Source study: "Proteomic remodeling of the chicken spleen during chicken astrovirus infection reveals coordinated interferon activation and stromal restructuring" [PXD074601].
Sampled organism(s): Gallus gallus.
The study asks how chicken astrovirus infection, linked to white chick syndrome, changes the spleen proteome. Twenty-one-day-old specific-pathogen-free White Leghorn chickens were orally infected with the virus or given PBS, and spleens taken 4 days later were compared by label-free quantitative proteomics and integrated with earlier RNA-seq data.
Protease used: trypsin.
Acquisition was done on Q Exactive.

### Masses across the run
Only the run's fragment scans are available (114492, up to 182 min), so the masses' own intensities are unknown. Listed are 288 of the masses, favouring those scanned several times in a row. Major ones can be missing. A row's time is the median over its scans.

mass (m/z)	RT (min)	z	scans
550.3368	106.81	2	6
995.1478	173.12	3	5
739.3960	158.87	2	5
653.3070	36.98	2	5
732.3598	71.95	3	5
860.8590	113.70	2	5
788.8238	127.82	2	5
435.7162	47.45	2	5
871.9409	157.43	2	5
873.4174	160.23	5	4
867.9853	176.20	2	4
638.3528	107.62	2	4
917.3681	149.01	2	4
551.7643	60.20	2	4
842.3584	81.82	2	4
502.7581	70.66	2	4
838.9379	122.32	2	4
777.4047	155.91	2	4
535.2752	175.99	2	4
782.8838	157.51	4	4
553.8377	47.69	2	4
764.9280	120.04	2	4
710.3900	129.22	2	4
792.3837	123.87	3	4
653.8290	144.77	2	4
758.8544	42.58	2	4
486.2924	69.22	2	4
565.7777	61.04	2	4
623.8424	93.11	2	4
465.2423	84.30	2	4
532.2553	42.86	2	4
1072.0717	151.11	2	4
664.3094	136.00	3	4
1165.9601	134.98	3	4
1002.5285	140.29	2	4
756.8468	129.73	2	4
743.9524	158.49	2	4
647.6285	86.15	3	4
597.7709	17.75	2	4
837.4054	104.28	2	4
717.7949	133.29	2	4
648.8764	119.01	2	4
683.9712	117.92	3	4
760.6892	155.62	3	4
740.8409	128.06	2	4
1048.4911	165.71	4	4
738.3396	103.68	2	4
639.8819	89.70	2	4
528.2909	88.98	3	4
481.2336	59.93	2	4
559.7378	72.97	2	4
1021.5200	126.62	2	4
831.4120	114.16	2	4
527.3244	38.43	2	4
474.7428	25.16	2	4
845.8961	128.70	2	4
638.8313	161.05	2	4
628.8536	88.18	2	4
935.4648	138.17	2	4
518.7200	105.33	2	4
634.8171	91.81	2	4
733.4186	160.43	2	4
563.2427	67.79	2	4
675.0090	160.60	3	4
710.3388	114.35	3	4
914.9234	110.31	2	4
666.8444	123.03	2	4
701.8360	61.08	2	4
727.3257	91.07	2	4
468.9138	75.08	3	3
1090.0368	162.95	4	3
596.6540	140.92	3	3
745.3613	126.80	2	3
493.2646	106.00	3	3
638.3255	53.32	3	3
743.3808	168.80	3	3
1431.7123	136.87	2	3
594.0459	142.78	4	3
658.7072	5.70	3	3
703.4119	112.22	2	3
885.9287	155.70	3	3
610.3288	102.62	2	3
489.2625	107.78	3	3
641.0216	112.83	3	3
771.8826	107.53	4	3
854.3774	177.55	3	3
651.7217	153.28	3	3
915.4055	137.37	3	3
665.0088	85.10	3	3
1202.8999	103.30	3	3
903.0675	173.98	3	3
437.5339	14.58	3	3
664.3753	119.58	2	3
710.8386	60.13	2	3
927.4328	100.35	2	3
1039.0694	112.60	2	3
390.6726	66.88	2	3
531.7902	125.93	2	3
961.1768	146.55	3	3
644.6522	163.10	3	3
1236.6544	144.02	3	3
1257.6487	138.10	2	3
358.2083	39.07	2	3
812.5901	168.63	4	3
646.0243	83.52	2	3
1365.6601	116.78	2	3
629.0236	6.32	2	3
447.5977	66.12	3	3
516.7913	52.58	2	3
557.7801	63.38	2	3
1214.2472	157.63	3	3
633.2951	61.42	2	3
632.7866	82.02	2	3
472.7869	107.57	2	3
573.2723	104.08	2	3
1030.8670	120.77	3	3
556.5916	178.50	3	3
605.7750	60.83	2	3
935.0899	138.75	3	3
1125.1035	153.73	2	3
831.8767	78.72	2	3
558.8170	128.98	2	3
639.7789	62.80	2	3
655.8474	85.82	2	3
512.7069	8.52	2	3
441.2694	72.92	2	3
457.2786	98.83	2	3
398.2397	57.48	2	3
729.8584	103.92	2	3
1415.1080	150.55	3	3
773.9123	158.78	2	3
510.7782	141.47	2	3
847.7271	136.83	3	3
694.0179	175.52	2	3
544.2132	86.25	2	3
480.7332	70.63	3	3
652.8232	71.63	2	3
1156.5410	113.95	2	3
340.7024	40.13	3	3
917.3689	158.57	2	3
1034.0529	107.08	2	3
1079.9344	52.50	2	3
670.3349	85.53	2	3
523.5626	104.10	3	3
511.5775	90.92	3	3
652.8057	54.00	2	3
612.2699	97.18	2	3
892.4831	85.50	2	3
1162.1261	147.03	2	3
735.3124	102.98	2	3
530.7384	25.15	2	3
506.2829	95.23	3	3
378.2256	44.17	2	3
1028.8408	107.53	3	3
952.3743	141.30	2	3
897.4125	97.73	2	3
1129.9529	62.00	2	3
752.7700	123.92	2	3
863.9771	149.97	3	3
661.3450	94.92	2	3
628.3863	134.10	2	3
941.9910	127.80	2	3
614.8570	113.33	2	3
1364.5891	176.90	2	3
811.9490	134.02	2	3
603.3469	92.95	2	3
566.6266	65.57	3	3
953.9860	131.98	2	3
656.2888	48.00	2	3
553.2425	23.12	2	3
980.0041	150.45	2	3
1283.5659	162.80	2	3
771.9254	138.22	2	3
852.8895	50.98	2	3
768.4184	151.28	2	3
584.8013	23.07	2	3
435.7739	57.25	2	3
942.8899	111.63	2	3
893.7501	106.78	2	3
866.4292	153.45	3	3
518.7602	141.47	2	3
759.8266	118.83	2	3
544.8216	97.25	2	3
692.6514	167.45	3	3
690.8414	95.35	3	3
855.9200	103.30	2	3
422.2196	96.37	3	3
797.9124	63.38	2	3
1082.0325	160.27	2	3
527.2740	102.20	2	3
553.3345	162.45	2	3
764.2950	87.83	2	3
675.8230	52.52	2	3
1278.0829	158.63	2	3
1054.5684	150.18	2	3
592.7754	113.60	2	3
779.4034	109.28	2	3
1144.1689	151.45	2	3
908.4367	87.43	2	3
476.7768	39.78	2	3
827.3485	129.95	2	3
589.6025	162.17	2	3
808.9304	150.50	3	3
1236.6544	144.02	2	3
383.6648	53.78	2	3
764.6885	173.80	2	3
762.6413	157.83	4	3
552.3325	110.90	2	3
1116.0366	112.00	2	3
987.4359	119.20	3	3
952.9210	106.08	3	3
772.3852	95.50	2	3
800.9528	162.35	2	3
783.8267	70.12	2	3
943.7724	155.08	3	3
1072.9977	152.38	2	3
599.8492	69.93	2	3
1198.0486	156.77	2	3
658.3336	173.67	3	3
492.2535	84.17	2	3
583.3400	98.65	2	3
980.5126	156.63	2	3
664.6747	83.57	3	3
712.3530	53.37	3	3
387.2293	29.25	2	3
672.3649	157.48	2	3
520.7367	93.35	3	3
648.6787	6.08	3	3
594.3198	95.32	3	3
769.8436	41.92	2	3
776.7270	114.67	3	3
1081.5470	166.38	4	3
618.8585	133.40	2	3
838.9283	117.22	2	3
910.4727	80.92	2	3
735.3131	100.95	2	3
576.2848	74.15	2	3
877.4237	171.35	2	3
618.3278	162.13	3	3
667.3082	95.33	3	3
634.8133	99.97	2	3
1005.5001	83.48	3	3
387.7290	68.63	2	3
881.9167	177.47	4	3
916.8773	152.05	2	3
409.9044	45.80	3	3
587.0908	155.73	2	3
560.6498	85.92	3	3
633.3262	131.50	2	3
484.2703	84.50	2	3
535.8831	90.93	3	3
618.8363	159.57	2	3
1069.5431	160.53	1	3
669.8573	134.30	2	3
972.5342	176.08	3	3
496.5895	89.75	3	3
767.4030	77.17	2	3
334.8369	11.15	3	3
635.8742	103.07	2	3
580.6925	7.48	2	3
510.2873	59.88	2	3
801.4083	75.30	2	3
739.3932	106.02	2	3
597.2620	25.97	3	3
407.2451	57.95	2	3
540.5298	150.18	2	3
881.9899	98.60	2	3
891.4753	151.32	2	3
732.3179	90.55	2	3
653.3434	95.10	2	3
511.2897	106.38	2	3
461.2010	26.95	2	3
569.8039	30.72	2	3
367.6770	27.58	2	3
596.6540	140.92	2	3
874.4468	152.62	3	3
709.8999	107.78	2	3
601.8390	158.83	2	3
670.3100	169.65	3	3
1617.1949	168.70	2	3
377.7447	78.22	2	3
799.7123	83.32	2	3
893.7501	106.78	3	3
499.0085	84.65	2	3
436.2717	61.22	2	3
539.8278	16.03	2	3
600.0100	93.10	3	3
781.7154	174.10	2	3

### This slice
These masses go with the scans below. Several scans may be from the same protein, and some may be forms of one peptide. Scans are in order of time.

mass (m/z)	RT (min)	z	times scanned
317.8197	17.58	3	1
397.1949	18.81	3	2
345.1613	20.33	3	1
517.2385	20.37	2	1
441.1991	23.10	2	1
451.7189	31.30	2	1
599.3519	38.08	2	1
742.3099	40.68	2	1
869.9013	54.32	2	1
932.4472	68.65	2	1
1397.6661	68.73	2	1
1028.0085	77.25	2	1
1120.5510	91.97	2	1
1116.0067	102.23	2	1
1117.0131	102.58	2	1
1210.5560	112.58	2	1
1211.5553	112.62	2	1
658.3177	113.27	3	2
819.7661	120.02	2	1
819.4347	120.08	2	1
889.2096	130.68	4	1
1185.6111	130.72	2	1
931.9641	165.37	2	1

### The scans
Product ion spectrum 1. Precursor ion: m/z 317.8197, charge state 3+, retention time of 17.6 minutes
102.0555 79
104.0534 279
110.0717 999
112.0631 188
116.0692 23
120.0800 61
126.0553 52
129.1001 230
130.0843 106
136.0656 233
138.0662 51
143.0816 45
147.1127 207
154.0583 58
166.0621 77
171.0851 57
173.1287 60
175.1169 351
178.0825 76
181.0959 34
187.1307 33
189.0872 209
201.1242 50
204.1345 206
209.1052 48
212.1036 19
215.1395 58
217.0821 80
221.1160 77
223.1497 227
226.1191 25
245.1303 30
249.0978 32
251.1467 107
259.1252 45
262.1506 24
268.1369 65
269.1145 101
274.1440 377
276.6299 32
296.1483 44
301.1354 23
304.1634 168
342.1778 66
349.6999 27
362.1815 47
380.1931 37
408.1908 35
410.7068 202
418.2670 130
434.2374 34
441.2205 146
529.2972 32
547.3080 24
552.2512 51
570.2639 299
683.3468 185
Explained peaks: y1+ +R 175.1169; y2+ +E 304.1634; y3+ +H 441.2205; y3++ 221.1160; y4+ +E 570.2639; y5+ +I 683.3468; y5++ 342.1778; y6++ +H 410.7068; y4-H2O+ 552.2512; y4-H2O++ 276.6299; HIE-H2O internal 362.1815; HIE internal 380.1931; E immonium 102.0555; M immonium 104.0534; H immonium 110.0717
Putative IDs: {"MHIEHER": 0.99}

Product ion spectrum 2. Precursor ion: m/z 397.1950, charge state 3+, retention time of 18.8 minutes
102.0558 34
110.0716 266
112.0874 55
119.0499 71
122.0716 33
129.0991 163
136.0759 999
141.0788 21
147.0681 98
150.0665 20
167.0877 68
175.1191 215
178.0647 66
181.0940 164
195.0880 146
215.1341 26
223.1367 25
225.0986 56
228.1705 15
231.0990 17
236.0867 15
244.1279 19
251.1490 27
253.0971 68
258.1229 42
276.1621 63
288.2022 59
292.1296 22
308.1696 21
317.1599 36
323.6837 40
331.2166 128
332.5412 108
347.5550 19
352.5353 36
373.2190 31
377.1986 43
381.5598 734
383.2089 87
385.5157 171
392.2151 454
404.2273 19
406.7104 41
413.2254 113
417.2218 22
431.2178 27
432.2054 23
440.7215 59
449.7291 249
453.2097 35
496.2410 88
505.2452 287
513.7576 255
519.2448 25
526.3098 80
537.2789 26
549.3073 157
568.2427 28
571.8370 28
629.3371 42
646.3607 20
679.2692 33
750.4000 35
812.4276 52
Explained peaks: y1+ +R 175.1191; y2+ +R 331.2166; y5+ +SLD 646.3607; y5++ 323.6837; y6++ +H 392.2151; y7++ +D 449.7291; y8++ +Q 513.7576; b2+ +YQ 292.1296; y5-NH3+ 629.3371; y6-H2O++ 383.2089; y7-H2O++ 440.7215; y8-NH3++ 505.2452; HS internal 225.0986; DHSL internal 453.2097; H immonium 110.0716; R-NH3 immonium 112.0874; Y immonium 136.0759
Putative IDs: {"YQDHSLDRR": 0.99}
Another precursor seems to contribute: GHLESHLHTR (3+, m/z 396.21): b2+ 195.0880; b3+ 308.1696; y3+ 413.2254; y4+ 526.3098; y6+ 750.4000

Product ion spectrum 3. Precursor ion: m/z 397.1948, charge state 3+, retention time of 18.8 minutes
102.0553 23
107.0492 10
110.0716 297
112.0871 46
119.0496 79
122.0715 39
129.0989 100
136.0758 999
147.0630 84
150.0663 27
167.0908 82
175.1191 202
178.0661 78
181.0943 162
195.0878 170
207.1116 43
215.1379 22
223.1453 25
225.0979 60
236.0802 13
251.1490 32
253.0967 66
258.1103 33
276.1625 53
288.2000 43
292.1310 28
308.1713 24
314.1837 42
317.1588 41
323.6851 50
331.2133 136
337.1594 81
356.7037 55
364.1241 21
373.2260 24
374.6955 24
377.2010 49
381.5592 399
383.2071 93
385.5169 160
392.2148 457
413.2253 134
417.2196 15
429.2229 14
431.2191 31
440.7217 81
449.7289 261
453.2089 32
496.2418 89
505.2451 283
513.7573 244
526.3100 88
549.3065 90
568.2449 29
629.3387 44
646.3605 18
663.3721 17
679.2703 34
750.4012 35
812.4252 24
The same precursor as scan 2 and at about the same time. The peaks in common include that scan's b2+, y1+, y5+, y5++, y6++, y7++ and y8++.
Explained peaks: y1+ +R 175.1191; y5+ 646.3605; y5++ 323.6851; y6++ +H 392.2148; y7++ +D 449.7289; y8++ +Q 513.7573; b2+ +YQ 292.1310; y3-NH3+ 429.2229; y5-NH3+ 629.3387; y6-H2O++ 383.2071; y7-H2O++ 440.7217; y8-NH3++ 505.2451; HS internal 225.0979; DHSL internal 453.2089; H immonium 110.0716; R-NH3 immonium 112.0871; Y immonium 136.0758
Putative IDs: {"YQDHSLDRR": 0.99}
Another precursor seems to contribute: GHLESHLHTR (3+, m/z 396.21): b2+ 195.0878; b3+ 308.1713; y3+ 413.2253; y4+ 526.3100; y5+ 663.3721; y6+ 750.4012

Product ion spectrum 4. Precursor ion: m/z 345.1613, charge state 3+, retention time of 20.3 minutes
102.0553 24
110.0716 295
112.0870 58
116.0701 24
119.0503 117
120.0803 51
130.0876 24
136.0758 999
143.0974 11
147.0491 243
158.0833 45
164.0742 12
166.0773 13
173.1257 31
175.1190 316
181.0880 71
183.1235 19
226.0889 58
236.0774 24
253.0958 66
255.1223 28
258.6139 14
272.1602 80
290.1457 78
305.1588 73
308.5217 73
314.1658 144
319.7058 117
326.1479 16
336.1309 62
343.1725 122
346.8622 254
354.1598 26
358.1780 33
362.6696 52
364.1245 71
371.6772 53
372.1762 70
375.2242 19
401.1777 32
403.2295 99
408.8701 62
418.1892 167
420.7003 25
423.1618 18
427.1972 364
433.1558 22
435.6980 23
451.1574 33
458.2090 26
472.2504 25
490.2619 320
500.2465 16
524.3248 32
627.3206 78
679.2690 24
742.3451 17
Against scan 3, the neutral mass is about 156.10 Da lighter. The peaks in common include scan 3's y1+. Moved by the same mass, divided by the ion's charge: that scan's y5+ to 490.2619 (y4+ here), y6++ to 314.1658 (y5++ here), y7++ to 371.6772 (y6++ here).
Explained peaks: y1+ +R 175.1190; y2+ +D 290.1457; y3+ +L 403.2295; y4+ +S 490.2619; y5+ +H 627.3206; y5++ 314.1658; y6+ +D 742.3451; y6++ 371.6772; y4-H2O+ 472.2504; y5-H2O++ 305.1588; y6-H2O++ 362.6696; y7-NH3++ 427.1972; H immonium 110.0716; R-NH3 immonium 112.0870; Y immonium 136.0758
Putative IDs: {"YQDHSLDR": 0.99}

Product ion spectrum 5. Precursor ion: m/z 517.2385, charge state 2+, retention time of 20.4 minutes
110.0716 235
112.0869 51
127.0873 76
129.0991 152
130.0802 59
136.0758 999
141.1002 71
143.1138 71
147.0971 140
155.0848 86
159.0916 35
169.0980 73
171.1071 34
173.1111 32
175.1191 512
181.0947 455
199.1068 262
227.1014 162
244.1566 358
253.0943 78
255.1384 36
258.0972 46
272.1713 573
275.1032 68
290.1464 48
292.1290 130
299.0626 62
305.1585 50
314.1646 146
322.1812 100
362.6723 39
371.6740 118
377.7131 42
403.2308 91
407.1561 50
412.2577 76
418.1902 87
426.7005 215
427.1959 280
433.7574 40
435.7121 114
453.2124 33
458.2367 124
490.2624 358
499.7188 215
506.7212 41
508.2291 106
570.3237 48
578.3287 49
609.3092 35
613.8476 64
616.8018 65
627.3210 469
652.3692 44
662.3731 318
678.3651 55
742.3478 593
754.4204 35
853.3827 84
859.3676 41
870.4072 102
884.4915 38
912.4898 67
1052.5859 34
Same neutral mass as scan 4, at another charge and at about the same time. Shared peaks include that scan's y1+, y2+, y3+, y4+, y5+, y5++, y6+ and y6++.
Explained peaks: y1+ +R 175.1191; y2+ +D 290.1464; y3+ +L 403.2308; y4+ +S 490.2624; y5+ +H 627.3210; y5++ 314.1646; y6+ +D 742.3478; y6++ 371.6740; y7+ +Q 870.4072; y7++ 435.7121; b2+ +YQ 292.1290; b3+ +D 407.1561; y5-H2O+ 609.3092; y5-H2O++ 305.1585; y6-H2O++ 362.6723; y7-NH3+ 853.3827; y7-H2O++ 426.7005; y7-NH3++ 427.1959; b2-NH3+ 275.1032; prec-H2O++ 508.2291; DH internal 253.0943; DHSL internal 453.2124; H immonium 110.0716; R-NH3 immonium 112.0869; Y immonium 136.0758
Putative IDs: {"YQDHSLDR": 0.99}

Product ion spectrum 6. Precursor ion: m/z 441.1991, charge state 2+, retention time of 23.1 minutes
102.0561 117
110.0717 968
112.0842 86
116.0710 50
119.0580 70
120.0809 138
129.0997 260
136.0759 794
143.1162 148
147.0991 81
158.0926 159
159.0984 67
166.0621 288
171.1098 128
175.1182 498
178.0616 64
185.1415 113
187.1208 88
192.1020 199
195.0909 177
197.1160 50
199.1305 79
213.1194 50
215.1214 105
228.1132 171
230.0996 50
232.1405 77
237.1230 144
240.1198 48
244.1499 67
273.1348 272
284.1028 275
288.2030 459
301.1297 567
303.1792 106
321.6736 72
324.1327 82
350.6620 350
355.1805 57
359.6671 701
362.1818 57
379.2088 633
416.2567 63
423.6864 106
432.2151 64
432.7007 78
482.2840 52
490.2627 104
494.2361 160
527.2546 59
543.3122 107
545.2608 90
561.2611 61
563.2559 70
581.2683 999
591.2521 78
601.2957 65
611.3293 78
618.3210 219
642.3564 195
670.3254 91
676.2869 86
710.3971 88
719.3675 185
Explained peaks: y1+ +R 175.1182; y2+ +G 232.1405; y3+ +F 379.2088; y4+ +D 494.2361; y5+ +S 581.2683; y6++ +H 359.6671; b2+ +YH 301.1297; y1-NH3+ 158.0926; y3-NH3+ 362.1818; y5-H2O+ 563.2559; y6-H2O++ 350.6620; a2+ 273.1348; H immonium 110.0717; F immonium 120.0809; Y immonium 136.0759
Putative IDs: {"YHSDFGR": 0.99}

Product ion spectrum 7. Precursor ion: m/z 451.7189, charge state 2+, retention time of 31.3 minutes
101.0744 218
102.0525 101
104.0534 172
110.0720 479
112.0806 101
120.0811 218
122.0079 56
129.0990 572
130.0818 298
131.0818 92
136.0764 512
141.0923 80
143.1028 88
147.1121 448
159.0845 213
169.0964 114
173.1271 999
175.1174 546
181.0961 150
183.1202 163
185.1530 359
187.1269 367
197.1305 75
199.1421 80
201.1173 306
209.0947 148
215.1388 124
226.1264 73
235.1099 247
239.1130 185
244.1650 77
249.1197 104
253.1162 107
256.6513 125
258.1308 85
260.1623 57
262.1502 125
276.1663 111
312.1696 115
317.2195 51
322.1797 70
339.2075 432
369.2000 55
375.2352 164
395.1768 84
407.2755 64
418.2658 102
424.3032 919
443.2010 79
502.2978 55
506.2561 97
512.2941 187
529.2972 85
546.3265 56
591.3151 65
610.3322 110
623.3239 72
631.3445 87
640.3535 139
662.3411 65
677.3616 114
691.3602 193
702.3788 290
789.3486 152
Explained peaks: y1+ +R 175.1174; y2+ +S 262.1502; y3+ +L 375.2352; y4+ +H 512.2941; y4++ 256.6513; y5+ +Q 640.3535; y6+ +C[Methylthio] 789.3486; y6++ 395.1768; y5-NH3+ 623.3239; y5-NH3++ 312.1696; prec-NH3++ 443.2010; H immonium 110.0720
Putative IDs: {"LC[Methylthio]QHLSR": 0.99}

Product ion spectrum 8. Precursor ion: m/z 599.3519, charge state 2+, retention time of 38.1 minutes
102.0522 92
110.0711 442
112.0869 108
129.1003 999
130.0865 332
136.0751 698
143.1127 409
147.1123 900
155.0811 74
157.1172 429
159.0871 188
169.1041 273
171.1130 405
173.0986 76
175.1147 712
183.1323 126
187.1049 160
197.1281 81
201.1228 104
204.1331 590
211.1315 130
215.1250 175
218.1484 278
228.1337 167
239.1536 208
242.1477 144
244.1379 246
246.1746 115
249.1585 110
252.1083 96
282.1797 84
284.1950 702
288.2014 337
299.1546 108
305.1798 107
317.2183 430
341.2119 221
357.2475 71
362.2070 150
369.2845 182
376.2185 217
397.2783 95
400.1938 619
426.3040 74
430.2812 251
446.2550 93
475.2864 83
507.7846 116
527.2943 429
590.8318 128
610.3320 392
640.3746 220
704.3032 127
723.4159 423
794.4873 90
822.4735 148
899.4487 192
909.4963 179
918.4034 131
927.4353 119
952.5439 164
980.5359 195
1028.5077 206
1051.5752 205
Explained peaks: y1+ +K 147.1123; y2+ +A 218.1484; y4+ +SA 376.2185; y5+ +V 475.2864; b3+ +RQD 400.1938; b5+ +PI 610.3320; b6+ +I 723.4159; b6++ 362.2070; b7+ +V 822.4735; b9+ +SA 980.5359; b10+ +A 1051.5752; y1-H2O+ 129.1003; y1-NH3+ 130.0865; y2-NH3+ 201.1228; b8-H2O++ 446.2550; a7+ 794.4873; prec-NH3++ 590.8318; R-NH3 immonium 112.0869
Putative IDs: {"RQDPIIVSAAK": 0.99}

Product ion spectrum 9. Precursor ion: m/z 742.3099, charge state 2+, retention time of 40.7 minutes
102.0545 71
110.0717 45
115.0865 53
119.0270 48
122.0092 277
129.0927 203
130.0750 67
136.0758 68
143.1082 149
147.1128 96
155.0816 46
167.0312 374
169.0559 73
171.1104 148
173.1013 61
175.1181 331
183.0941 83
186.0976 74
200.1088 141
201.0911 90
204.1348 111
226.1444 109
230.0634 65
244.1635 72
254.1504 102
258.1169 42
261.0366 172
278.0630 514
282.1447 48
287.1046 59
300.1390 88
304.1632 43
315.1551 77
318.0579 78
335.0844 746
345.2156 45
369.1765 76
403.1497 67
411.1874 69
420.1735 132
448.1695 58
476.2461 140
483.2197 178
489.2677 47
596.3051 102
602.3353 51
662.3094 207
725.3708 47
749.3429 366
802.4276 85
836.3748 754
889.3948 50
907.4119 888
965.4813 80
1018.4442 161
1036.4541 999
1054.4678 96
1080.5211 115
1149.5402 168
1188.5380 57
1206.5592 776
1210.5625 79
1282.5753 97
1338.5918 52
Explained peaks: y1+ +R 175.1181; y2+ +E 304.1632; y4+ +TA 476.2461; y6+ +GE 662.3094; y7+ +S 749.3429; y8+ +S 836.3748; y9+ +A 907.4119; y10+ +E 1036.4541; y11+ +L 1149.5402; y12+ +G 1206.5592; b2+ +C[Methylthio]Q 278.0630; b3+ +G 335.0844; b4+ +L 448.1695; y9-H2O+ 889.3948; y10-H2O+ 1018.4442; b2-NH3+ 261.0366; b3-NH3+ 318.0579; a1+ 122.0092; a4+ 420.1735; E immonium 102.0545
Putative IDs: {"C[Methylthio]QGLEASSGETAER": 0.99}

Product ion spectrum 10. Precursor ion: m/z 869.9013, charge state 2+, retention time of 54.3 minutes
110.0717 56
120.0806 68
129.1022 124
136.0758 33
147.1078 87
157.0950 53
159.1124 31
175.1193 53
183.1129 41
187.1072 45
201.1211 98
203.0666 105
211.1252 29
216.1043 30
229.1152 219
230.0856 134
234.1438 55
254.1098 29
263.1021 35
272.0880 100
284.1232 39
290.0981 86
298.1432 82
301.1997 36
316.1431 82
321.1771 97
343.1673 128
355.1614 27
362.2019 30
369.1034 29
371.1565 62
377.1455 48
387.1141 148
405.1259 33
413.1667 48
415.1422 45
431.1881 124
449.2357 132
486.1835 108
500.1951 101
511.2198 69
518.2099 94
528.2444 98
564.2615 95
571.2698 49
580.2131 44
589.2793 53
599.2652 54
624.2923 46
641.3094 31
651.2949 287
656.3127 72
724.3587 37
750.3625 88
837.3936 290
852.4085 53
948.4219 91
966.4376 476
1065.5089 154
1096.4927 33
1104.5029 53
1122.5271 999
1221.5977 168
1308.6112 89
Explained peaks: y2+ +SK 234.1438; y3+ +S 321.1771; y4+ +Q 449.2357; y5+ +D 564.2615; y6+ +S 651.2949; y7+ +V 750.3625; y8+ +S 837.3936; y9+ +E 966.4376; y10+ +V 1065.5089; y11+ +G 1122.5271; y12+ +V 1221.5977; b2+ +LD 229.1152; b5+ +SDS 518.2099; y1-H2O+ 129.1022; y9-H2O+ 948.4219; b3-H2O+ 298.1432; b4-H2O+ 413.1667; b5-H2O+ 500.1951; b6-H2O+ 599.2652; a2+ 201.1211; SV-CO internal 159.1124; SV internal 187.1072; DS internal 203.0666; SDS-H2O internal 272.0880; SDS internal 290.0981; DSDS internal 405.1259
Putative IDs: {"LDSDSVGVESVSDQSSK": 0.99}

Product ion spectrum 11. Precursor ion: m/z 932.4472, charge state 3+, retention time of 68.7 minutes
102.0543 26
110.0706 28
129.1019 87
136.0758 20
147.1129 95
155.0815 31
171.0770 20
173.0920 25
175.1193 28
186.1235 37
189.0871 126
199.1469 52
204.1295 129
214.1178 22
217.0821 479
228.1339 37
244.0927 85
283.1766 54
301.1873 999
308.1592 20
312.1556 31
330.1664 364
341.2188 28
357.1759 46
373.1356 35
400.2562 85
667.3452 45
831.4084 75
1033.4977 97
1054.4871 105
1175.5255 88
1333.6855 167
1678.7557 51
Explained peaks: y1+ +K 147.1129; y3+ +PG 301.1873; y4+ +V 400.2562; y13+ 1333.6855; y13++ 667.3452; y16++ +AEQ 831.4084; b2+ +SE 217.0821; b3+ +L 330.1664; y1-H2O+ 129.1019; y2-H2O+ 186.1235; y3-H2O+ 283.1766; b3-H2O+ 312.1556; a2+ 189.0871; PG internal 155.0815; NV internal 214.1178; LN internal 228.1339; NE internal 244.0927; LLN internal 341.2188; LNE internal 357.1759; NEE internal 373.1356; E immonium 102.0543; H immonium 110.0706
Putative IDs: {"SELLNEETSEAEQPHAQEASNVVPGK selected as M+2": 0.90}

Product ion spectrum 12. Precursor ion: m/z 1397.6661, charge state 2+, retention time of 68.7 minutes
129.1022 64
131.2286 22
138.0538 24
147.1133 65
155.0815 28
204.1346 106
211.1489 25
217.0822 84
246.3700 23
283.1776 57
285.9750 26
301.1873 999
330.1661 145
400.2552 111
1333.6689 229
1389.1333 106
Explained peaks: y1+ +K 147.1133; y2+ +G 204.1346; y3+ +P 301.1873; y4+ +V 400.2552; b2+ +SE 217.0822; b3+ +L 330.1661; y1-H2O+ 129.1022; y3-H2O+ 283.1776; PG internal 155.0815
Putative IDs: {"SELLNEETSEAEQPHAQEASNVVPGK selected as M+1": 0.90}

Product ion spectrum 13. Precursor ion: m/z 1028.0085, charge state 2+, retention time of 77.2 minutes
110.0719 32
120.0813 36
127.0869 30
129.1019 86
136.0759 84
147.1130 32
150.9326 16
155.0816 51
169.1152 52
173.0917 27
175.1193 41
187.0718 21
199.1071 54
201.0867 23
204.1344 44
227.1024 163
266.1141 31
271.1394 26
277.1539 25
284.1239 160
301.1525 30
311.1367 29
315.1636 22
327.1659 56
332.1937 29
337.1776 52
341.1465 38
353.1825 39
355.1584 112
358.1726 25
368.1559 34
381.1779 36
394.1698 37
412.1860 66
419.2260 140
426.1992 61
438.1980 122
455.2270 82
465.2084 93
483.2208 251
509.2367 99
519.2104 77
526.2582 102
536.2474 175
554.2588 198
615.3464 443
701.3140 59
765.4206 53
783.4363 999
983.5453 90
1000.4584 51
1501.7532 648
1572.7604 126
Explained peaks: y1+ +K 147.1130; y2+ +G 204.1344; y3+ +Q 332.1937; y4+ +S 419.2260; y6+ +PV 615.3464; y8+ +PA 783.4363; y10+ +SI 983.5453; y14+ 1501.7532; b4+ 355.1584; b5+ +G 412.1860; b6+ +A 483.2208; b7+ +A 554.2588; y1-H2O+ 129.1019; y3-NH3+ 315.1636; y8-H2O+ 765.4206; b5-H2O+ 394.1698; b6-H2O+ 465.2084; b7-H2O+ 536.2474; a4+ 327.1659; a6+ 455.2270; GP-CO internal 127.0869; GP internal 155.0816; EG internal 187.0718; PE-CO internal 199.1071; PE internal 227.1024; GPE-H2O internal 266.1141; GPE internal 284.1239; GPEG internal 341.1465; PEGAA internal 426.1992; PEEY internal 519.2104; Y immonium 136.0759
Putative IDs: {"AGPEGAAPEEYSIPAPVSQGK": 0.99}

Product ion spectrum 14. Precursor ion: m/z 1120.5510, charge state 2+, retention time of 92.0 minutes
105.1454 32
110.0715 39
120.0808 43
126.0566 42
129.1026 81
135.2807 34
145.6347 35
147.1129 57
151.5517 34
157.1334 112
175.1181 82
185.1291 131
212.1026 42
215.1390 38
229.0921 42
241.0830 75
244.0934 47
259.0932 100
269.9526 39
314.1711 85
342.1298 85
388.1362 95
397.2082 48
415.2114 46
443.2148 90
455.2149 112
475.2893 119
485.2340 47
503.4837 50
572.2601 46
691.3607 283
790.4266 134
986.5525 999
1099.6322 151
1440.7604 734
Explained peaks: y1+ +K 147.1129; y4+ +NTI 475.2893; y6+ +SE 691.3607; y7+ +V 790.4266; y9+ +PV 986.5525; y10+ +I 1099.6322; y13+ +PDE 1440.7604; b2+ +AI 185.1291; b3+ +E 314.1711; b4+ +E 443.2148; b5+ +E 572.2601; y1-H2O+ 129.1026; a2+ 157.1334; NP internal 212.1026; TI internal 215.1390; GGN internal 229.0921; EE-H2O internal 241.0830; EN internal 244.0934; EE internal 259.0932; PDE internal 342.1298; EEE internal 388.1362; PDEI internal 455.2149
Putative IDs: {"AIEEEGGNPDEIPVVSENTIK": 0.99}

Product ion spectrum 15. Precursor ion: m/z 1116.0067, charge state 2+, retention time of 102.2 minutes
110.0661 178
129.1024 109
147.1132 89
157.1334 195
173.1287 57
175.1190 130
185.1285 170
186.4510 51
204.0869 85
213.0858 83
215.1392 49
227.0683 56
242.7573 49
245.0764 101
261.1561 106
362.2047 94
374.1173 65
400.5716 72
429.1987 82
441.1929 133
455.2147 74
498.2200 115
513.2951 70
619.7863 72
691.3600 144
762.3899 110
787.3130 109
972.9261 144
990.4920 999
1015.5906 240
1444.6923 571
Explained peaks: y1+ +K 147.1132; y2+ +N 261.1561; y3+ +T 362.2047; y6+ +SEL 691.3600; y7+ +A 762.3899; y9+ +PM 990.4920; y13+ 1444.6923; b2+ +AI 185.1285; b4+ +ED 429.1987; b8+ 787.3130; y1-H2O+ 129.1024; a2+ 157.1334; DP internal 213.0858; LT internal 215.1392; ED-H2O internal 227.0683; ED internal 245.0764; EDE internal 374.1173; PDEI internal 455.2147
Putative IDs: {"AIEDEGGDPDEIPMASELTNK": 0.90}

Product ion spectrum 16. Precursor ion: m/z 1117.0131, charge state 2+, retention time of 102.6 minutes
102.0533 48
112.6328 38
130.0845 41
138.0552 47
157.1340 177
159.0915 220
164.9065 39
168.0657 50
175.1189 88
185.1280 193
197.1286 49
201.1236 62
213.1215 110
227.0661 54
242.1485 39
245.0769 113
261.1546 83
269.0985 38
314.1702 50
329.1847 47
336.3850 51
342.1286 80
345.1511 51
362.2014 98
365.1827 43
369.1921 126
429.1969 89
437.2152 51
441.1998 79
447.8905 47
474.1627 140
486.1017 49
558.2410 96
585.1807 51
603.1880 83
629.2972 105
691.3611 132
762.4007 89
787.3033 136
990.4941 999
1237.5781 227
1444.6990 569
Explained peaks: y2+ +NK 261.1546; y3+ +T 362.2014; y6+ +SEL 691.3611; y7+ +A 762.4007; y9+ +PM 990.4941; y13+ 1444.6990; b2+ +AI 185.1280; b3+ +E 314.1702; b4+ +D 429.1969; b5+ +E 558.2410; b8+ +GGD 787.3033; y1-NH3+ 130.0845; a2+ 157.1340; ED-H2O internal 227.0661; ED internal 245.0769; PDE internal 342.1286; PMASEL internal 629.2972; E immonium 102.0533
Putative IDs: {"AIEDEGGDPDEIPMASELTNK selected as M+2": 0.99}

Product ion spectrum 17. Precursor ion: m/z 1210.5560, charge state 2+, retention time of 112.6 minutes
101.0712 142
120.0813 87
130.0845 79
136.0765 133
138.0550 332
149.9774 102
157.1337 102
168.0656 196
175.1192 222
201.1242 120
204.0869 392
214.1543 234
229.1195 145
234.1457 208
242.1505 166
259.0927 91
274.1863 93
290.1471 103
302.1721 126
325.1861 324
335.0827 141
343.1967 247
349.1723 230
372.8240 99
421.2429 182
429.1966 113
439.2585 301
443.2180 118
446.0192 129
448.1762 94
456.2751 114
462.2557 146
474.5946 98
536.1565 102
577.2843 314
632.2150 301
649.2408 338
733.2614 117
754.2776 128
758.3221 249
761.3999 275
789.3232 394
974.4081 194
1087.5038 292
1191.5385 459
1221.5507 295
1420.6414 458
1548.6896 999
Explained peaks: y2+ +SK 234.1457; y3+ +D 349.1723; y4+ +L 462.2557; y5+ +D 577.2843; y7+ +AL 761.3999; y11+ 1221.5507; y13+ +AQ 1420.6414; y15+ +GA 1548.6896; b4+ 443.2180; b7+ +EDA 758.3221; y1-NH3+ 130.0845; a2+ 157.1337; ALG internal 242.1505; EDAL internal 429.1966; Q immonium 101.0712
Putative IDs: {"LAEEEDALGAAQSEEDALDLDSK selected as M+1": 0.90}

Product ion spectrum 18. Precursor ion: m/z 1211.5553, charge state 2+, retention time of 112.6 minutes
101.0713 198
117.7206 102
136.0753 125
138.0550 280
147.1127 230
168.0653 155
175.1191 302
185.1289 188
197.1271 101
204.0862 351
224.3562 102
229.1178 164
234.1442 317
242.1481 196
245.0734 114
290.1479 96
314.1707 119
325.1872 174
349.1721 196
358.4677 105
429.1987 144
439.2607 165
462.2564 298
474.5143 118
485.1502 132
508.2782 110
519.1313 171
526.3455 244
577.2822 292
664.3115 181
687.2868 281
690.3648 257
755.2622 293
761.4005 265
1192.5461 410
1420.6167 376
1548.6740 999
Explained peaks: y1+ +K 147.1127; y2+ +S 234.1442; y3+ +D 349.1721; y4+ +L 462.2564; y5+ +D 577.2822; y6+ +L 690.3648; y7+ +A 761.4005; b2+ +LA 185.1289; b3+ +E 314.1707; b6+ +EED 687.2868; LD internal 229.1178; ALG internal 242.1481; EDAL internal 429.1987; Q immonium 101.0713
Putative IDs: {"LAEEEDALGAAQSEEDALDLDSK selected as M+3": 0.98}

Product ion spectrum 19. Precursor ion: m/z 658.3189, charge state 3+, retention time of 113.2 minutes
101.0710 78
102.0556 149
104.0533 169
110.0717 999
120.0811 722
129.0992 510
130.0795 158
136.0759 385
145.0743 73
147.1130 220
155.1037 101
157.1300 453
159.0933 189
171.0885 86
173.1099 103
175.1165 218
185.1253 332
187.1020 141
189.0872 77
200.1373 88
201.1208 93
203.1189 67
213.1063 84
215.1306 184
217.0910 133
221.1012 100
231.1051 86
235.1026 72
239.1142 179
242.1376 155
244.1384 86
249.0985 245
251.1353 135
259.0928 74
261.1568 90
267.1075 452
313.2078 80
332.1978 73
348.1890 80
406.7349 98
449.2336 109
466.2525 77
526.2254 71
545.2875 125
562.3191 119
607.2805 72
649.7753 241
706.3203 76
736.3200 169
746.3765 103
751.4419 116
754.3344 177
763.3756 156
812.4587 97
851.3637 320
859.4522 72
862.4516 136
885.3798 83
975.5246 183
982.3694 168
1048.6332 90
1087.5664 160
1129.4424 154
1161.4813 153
Explained peaks: y1+ +K 147.1130; y2+ +N 261.1568; y3+ +S 348.1890; y4+ +T 449.2336; y5+ +I 562.3191; y7+ +HL 812.4587; y7++ 406.7349; b2+ +HE 267.1075; b5+ +TAS 526.2254; b7+ +VE 754.3344; b8+ +M 885.3798; b10+ +FE 1161.4813; b11++ +H 649.7753; b12++ +L 706.3203; y5-NH3+ 545.2875; b2-H2O+ 249.0985; b6-H2O+ 607.2805; b7-H2O+ 736.3200; a2+ 239.1142; TS internal 189.0872; E immonium 102.0556; M immonium 104.0533; H immonium 110.0717; F immonium 120.0811
Putative IDs: {"HETASVEMFEHLITSNK": 0.99}

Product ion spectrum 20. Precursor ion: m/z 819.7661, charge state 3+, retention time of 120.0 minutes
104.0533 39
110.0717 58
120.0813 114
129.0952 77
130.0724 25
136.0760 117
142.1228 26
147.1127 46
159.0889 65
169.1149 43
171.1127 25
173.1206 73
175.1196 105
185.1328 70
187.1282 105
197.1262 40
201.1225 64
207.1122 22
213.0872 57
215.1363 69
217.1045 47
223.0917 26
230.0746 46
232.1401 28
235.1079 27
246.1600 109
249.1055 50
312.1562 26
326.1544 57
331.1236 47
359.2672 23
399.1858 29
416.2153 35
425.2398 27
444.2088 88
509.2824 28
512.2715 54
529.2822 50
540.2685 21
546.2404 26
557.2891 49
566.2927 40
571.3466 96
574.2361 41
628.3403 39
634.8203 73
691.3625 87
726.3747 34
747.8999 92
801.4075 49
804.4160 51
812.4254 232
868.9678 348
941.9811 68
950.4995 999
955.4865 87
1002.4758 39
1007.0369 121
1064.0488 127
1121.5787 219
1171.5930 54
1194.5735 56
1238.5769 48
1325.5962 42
Explained peaks: y1+ +R 175.1196; y2+ +A 246.1600; y7+ 801.4075; y10++ +SSR 566.2927; y11++ +H 634.8203; y12++ +L 691.3625; y13++ +I 747.8999; y14++ +E 812.4254; y15++ +L 868.9678; y16++ +Y 950.4995; y17++ +I 1007.0369; y18++ +N 1064.0488; y19++ +D 1121.5787; b2+ +LT 215.1363; b4+ +DN 444.2088; b5+ +I 557.2891; y16-NH3++ 941.9811; b2-H2O+ 197.1262; b3-H2O+ 312.1562; b5-NH3+ 540.2685; a4+ 416.2153; LS internal 201.1225; TDN internal 331.1236; H immonium 110.0717; Y immonium 136.0760
Putative IDs: {"LTDNIYLEILHSSRPELSEAR selected as M+1": 0.99}

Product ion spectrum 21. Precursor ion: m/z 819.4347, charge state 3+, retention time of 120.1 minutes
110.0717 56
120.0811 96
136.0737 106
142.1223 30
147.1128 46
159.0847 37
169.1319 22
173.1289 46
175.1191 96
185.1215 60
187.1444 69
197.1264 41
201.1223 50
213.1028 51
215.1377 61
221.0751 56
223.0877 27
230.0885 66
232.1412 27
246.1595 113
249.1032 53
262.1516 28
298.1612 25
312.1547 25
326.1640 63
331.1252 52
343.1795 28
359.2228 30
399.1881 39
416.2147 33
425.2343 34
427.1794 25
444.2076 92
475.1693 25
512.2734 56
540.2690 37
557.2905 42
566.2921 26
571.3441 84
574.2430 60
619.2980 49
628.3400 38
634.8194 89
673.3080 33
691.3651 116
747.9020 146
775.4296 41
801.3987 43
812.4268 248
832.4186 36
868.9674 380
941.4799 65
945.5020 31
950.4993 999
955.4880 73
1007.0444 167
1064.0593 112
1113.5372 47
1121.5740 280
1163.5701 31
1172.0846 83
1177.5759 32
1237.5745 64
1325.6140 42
Explained peaks: y1+ +R 175.1191; y2+ +A 246.1595; y7+ 801.3987; y10++ +SSR 566.2921; y11++ +H 634.8194; y12++ +L 691.3651; y13++ +I 747.9020; y14++ +E 812.4268; y15++ +L 868.9674; y16++ +Y 950.4993; y17++ +I 1007.0444; y18++ +N 1064.0593; y19++ +D 1121.5740; y20++ +T 1172.0846; b2+ +LT 215.1377; b4+ +DN 444.2076; b5+ +I 557.2905; b16++ 941.4799; y20-NH3++ 1163.5701; b2-H2O+ 197.1264; b3-H2O+ 312.1547; b4-NH3+ 427.1794; b5-NH3+ 540.2690; a2+ 187.1444; a4+ 416.2147; LS-CO internal 173.1289; LS internal 201.1223; TDN internal 331.1252; H immonium 110.0717; Y immonium 136.0737
Putative IDs: {"LTDNIYLEILHSSRPELSEAR": 0.99}

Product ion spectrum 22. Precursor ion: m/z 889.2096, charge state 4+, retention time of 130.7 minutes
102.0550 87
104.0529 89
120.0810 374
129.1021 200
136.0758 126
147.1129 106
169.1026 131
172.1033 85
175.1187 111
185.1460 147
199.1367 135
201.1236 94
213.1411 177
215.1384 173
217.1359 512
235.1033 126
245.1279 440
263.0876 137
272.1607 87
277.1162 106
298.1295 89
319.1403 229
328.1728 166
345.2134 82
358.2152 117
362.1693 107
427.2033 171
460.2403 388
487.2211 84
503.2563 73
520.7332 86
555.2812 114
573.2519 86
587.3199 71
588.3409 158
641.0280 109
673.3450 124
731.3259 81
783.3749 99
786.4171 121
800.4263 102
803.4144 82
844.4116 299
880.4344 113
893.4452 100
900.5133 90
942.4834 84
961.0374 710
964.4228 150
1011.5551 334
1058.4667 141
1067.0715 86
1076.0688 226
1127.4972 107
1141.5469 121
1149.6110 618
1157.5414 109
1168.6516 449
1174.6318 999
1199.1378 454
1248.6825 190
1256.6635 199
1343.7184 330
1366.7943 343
Explained peaks: y1+ +K 147.1129; y4+ +PES 460.2403; y5+ +K 588.3409; y12+ 1366.7943; y17++ 961.0374; y17+++ 641.0280; y18++ +T 1011.5551; y19++ +E 1076.0688; y20++ +F 1149.6110; y21++ +V 1199.1378; y22++ +V 1248.6825; b2+ +ML 245.1279; b3+ +I 358.2152; b6+ +EED 731.3259; b9+ +PTE 1058.4667; b10+ +V 1157.5414; y1-H2O+ 129.1021; y19-H2O++ 1067.0715; a2+ 217.1359; FE internal 277.1162; E immonium 102.0550; M immonium 104.0529; F immonium 120.0810
Putative IDs: {"MLIEEDPTEVVFETPAEEKPVEIQLVKPESK": 0.90}

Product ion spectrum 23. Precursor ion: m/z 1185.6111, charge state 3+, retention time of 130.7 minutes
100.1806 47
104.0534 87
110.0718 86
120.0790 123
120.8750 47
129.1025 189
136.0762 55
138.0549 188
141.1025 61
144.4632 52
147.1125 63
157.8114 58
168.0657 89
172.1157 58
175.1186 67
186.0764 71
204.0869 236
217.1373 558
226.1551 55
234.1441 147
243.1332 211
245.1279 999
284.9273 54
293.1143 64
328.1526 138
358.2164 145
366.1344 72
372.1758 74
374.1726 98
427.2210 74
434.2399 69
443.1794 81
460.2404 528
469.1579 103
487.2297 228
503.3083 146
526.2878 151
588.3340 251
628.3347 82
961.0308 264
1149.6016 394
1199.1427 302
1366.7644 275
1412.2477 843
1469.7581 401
Explained peaks: y1+ +K 147.1125; y2+ +S 234.1441; y4+ +PE 460.2404; y5+ +K 588.3340; y12+ 1366.7644; y17++ 961.0308; y20++ +FET 1149.6016; y21++ +V 1199.1427; y25++ 1412.2477; y26++ +D 1469.7581; b2+ +ML 245.1279; b3+ +I 358.2164; y1-H2O+ 129.1025; a2+ 217.1373; KP internal 226.1551; IE internal 243.1332; IEE internal 372.1758; PTEVV internal 526.2878; M immonium 104.0534; F immonium 120.0790
Putative IDs: {"MLIEEDPTEVVFETPAEEKPVEIQLVKPESK selected as M+1": 0.90}

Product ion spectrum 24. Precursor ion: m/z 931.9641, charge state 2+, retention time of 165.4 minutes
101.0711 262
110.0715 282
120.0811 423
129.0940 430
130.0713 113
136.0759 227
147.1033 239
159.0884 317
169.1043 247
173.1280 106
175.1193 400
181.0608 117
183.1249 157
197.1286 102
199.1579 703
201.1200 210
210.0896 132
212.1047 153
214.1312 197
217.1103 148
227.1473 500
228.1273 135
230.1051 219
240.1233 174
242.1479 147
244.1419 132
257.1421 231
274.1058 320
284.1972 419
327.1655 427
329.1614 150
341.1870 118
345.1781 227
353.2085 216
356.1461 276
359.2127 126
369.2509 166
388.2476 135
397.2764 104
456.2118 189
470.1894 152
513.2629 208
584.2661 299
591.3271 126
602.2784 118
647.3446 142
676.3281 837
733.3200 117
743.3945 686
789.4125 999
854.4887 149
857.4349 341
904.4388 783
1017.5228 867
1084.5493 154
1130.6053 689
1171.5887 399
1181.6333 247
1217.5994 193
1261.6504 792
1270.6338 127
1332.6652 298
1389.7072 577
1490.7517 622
Explained peaks: y1+ +R 175.1193; y6+ 676.3281; y7+ +L 789.4125; y8+ +D 904.4388; y9+ +L 1017.5228; y10+ +L 1130.6053; y11+ +M 1261.6504; y13+ +GA 1389.7072; y14+ +T 1490.7517; b3+ +ESG 274.1058; b7+ 602.2784; b8+ +M 733.3200; b5-H2O+ 456.2118; b7-H2O+ 584.2661; SGVT internal 345.1781
Putative IDs: {"ESGVTGAMLLDLPAC[Methylthio]ALR": 0.99}

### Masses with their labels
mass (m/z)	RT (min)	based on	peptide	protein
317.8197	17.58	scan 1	MHIEHER	SAFB
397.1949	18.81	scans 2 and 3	YQDHSLDRR	SAFB
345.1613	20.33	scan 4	YQDHSLDR	SAFB
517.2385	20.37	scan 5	YQDHSLDR	SAFB
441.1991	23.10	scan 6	YHSDFGR	SAFB
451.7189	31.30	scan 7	LC[Methylthio]QHLSR	SAMHD1
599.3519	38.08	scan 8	RQDPIIVSAAK	SAMHD1
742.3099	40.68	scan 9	C[Methylthio]QGLEASSGETAER	SAFB
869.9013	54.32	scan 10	LDSDSVGVESVSDQSSK	SAFB
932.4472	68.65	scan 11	SELLNEETSEAEQPHAQEASNVVPGK selected as M+2	SAFB
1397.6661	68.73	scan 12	SELLNEETSEAEQPHAQEASNVVPGK selected as M+1	SAFB
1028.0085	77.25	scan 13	AGPEGAAPEEYSIPAPVSQGK	Ribosome biogenesis protein BRX1 homolog (Q5ZLV9)
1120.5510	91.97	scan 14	AIEEEGGNPDEIPVVSENTIK	a variant or close relative of SAFB
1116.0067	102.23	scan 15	AIEDEGGDPDEIPMASELTNK	SAFB
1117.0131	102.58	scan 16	AIEDEGGDPDEIPMASELTNK selected as M+2	SAFB
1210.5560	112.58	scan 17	LAEEEDALGAAQSEEDALDLDSK selected as M+1	SAFB
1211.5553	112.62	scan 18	LAEEEDALGAAQSEEDALDLDSK selected as M+3	SAFB
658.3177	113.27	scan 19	HETASVEMFEHLITSNK	SAMHD1
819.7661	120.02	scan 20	LTDNIYLEILHSSRPELSEAR selected as M+1	SAMHD1
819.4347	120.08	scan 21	LTDNIYLEILHSSRPELSEAR	SAMHD1
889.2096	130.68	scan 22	MLIEEDPTEVVFETPAEEKPVEIQLVKPESK	Ribosome biogenesis protein BRX1 homolog (Q5ZLV9)
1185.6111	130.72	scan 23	MLIEEDPTEVVFETPAEEKPVEIQLVKPESK selected as M+1	Ribosome biogenesis protein BRX1 homolog (Q5ZLV9)
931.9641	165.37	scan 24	ESGVTGAMLLDLPAC[Methylthio]ALR	SAMHD1

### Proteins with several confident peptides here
- Scans 1, 2, 3, 4, 5, 6, 9, 10, 11, 12, 14, 15, 16, 17 and 18: 10 peptides of Scaffold attachment factor B (SAFB, H9L022) or of its close relatives.
- Scans 7, 8, 19, 20, 21 and 24: 5 peptides of Deoxynucleoside triphosphate triphosphohydrolase SAMHD1 (SAMHD1, Q5ZJL9). These scans cover residues 42-48, 62-79, 224-240, 413-433 and 548-558 of its 614 residues.
- Scans 13, 22 and 23: 2 peptides of Ribosome biogenesis protein BRX1 homolog (RCJMB04_4k20, Q5ZLV9). These scans cover residues 33-53 and 294-324 of its 349 residues.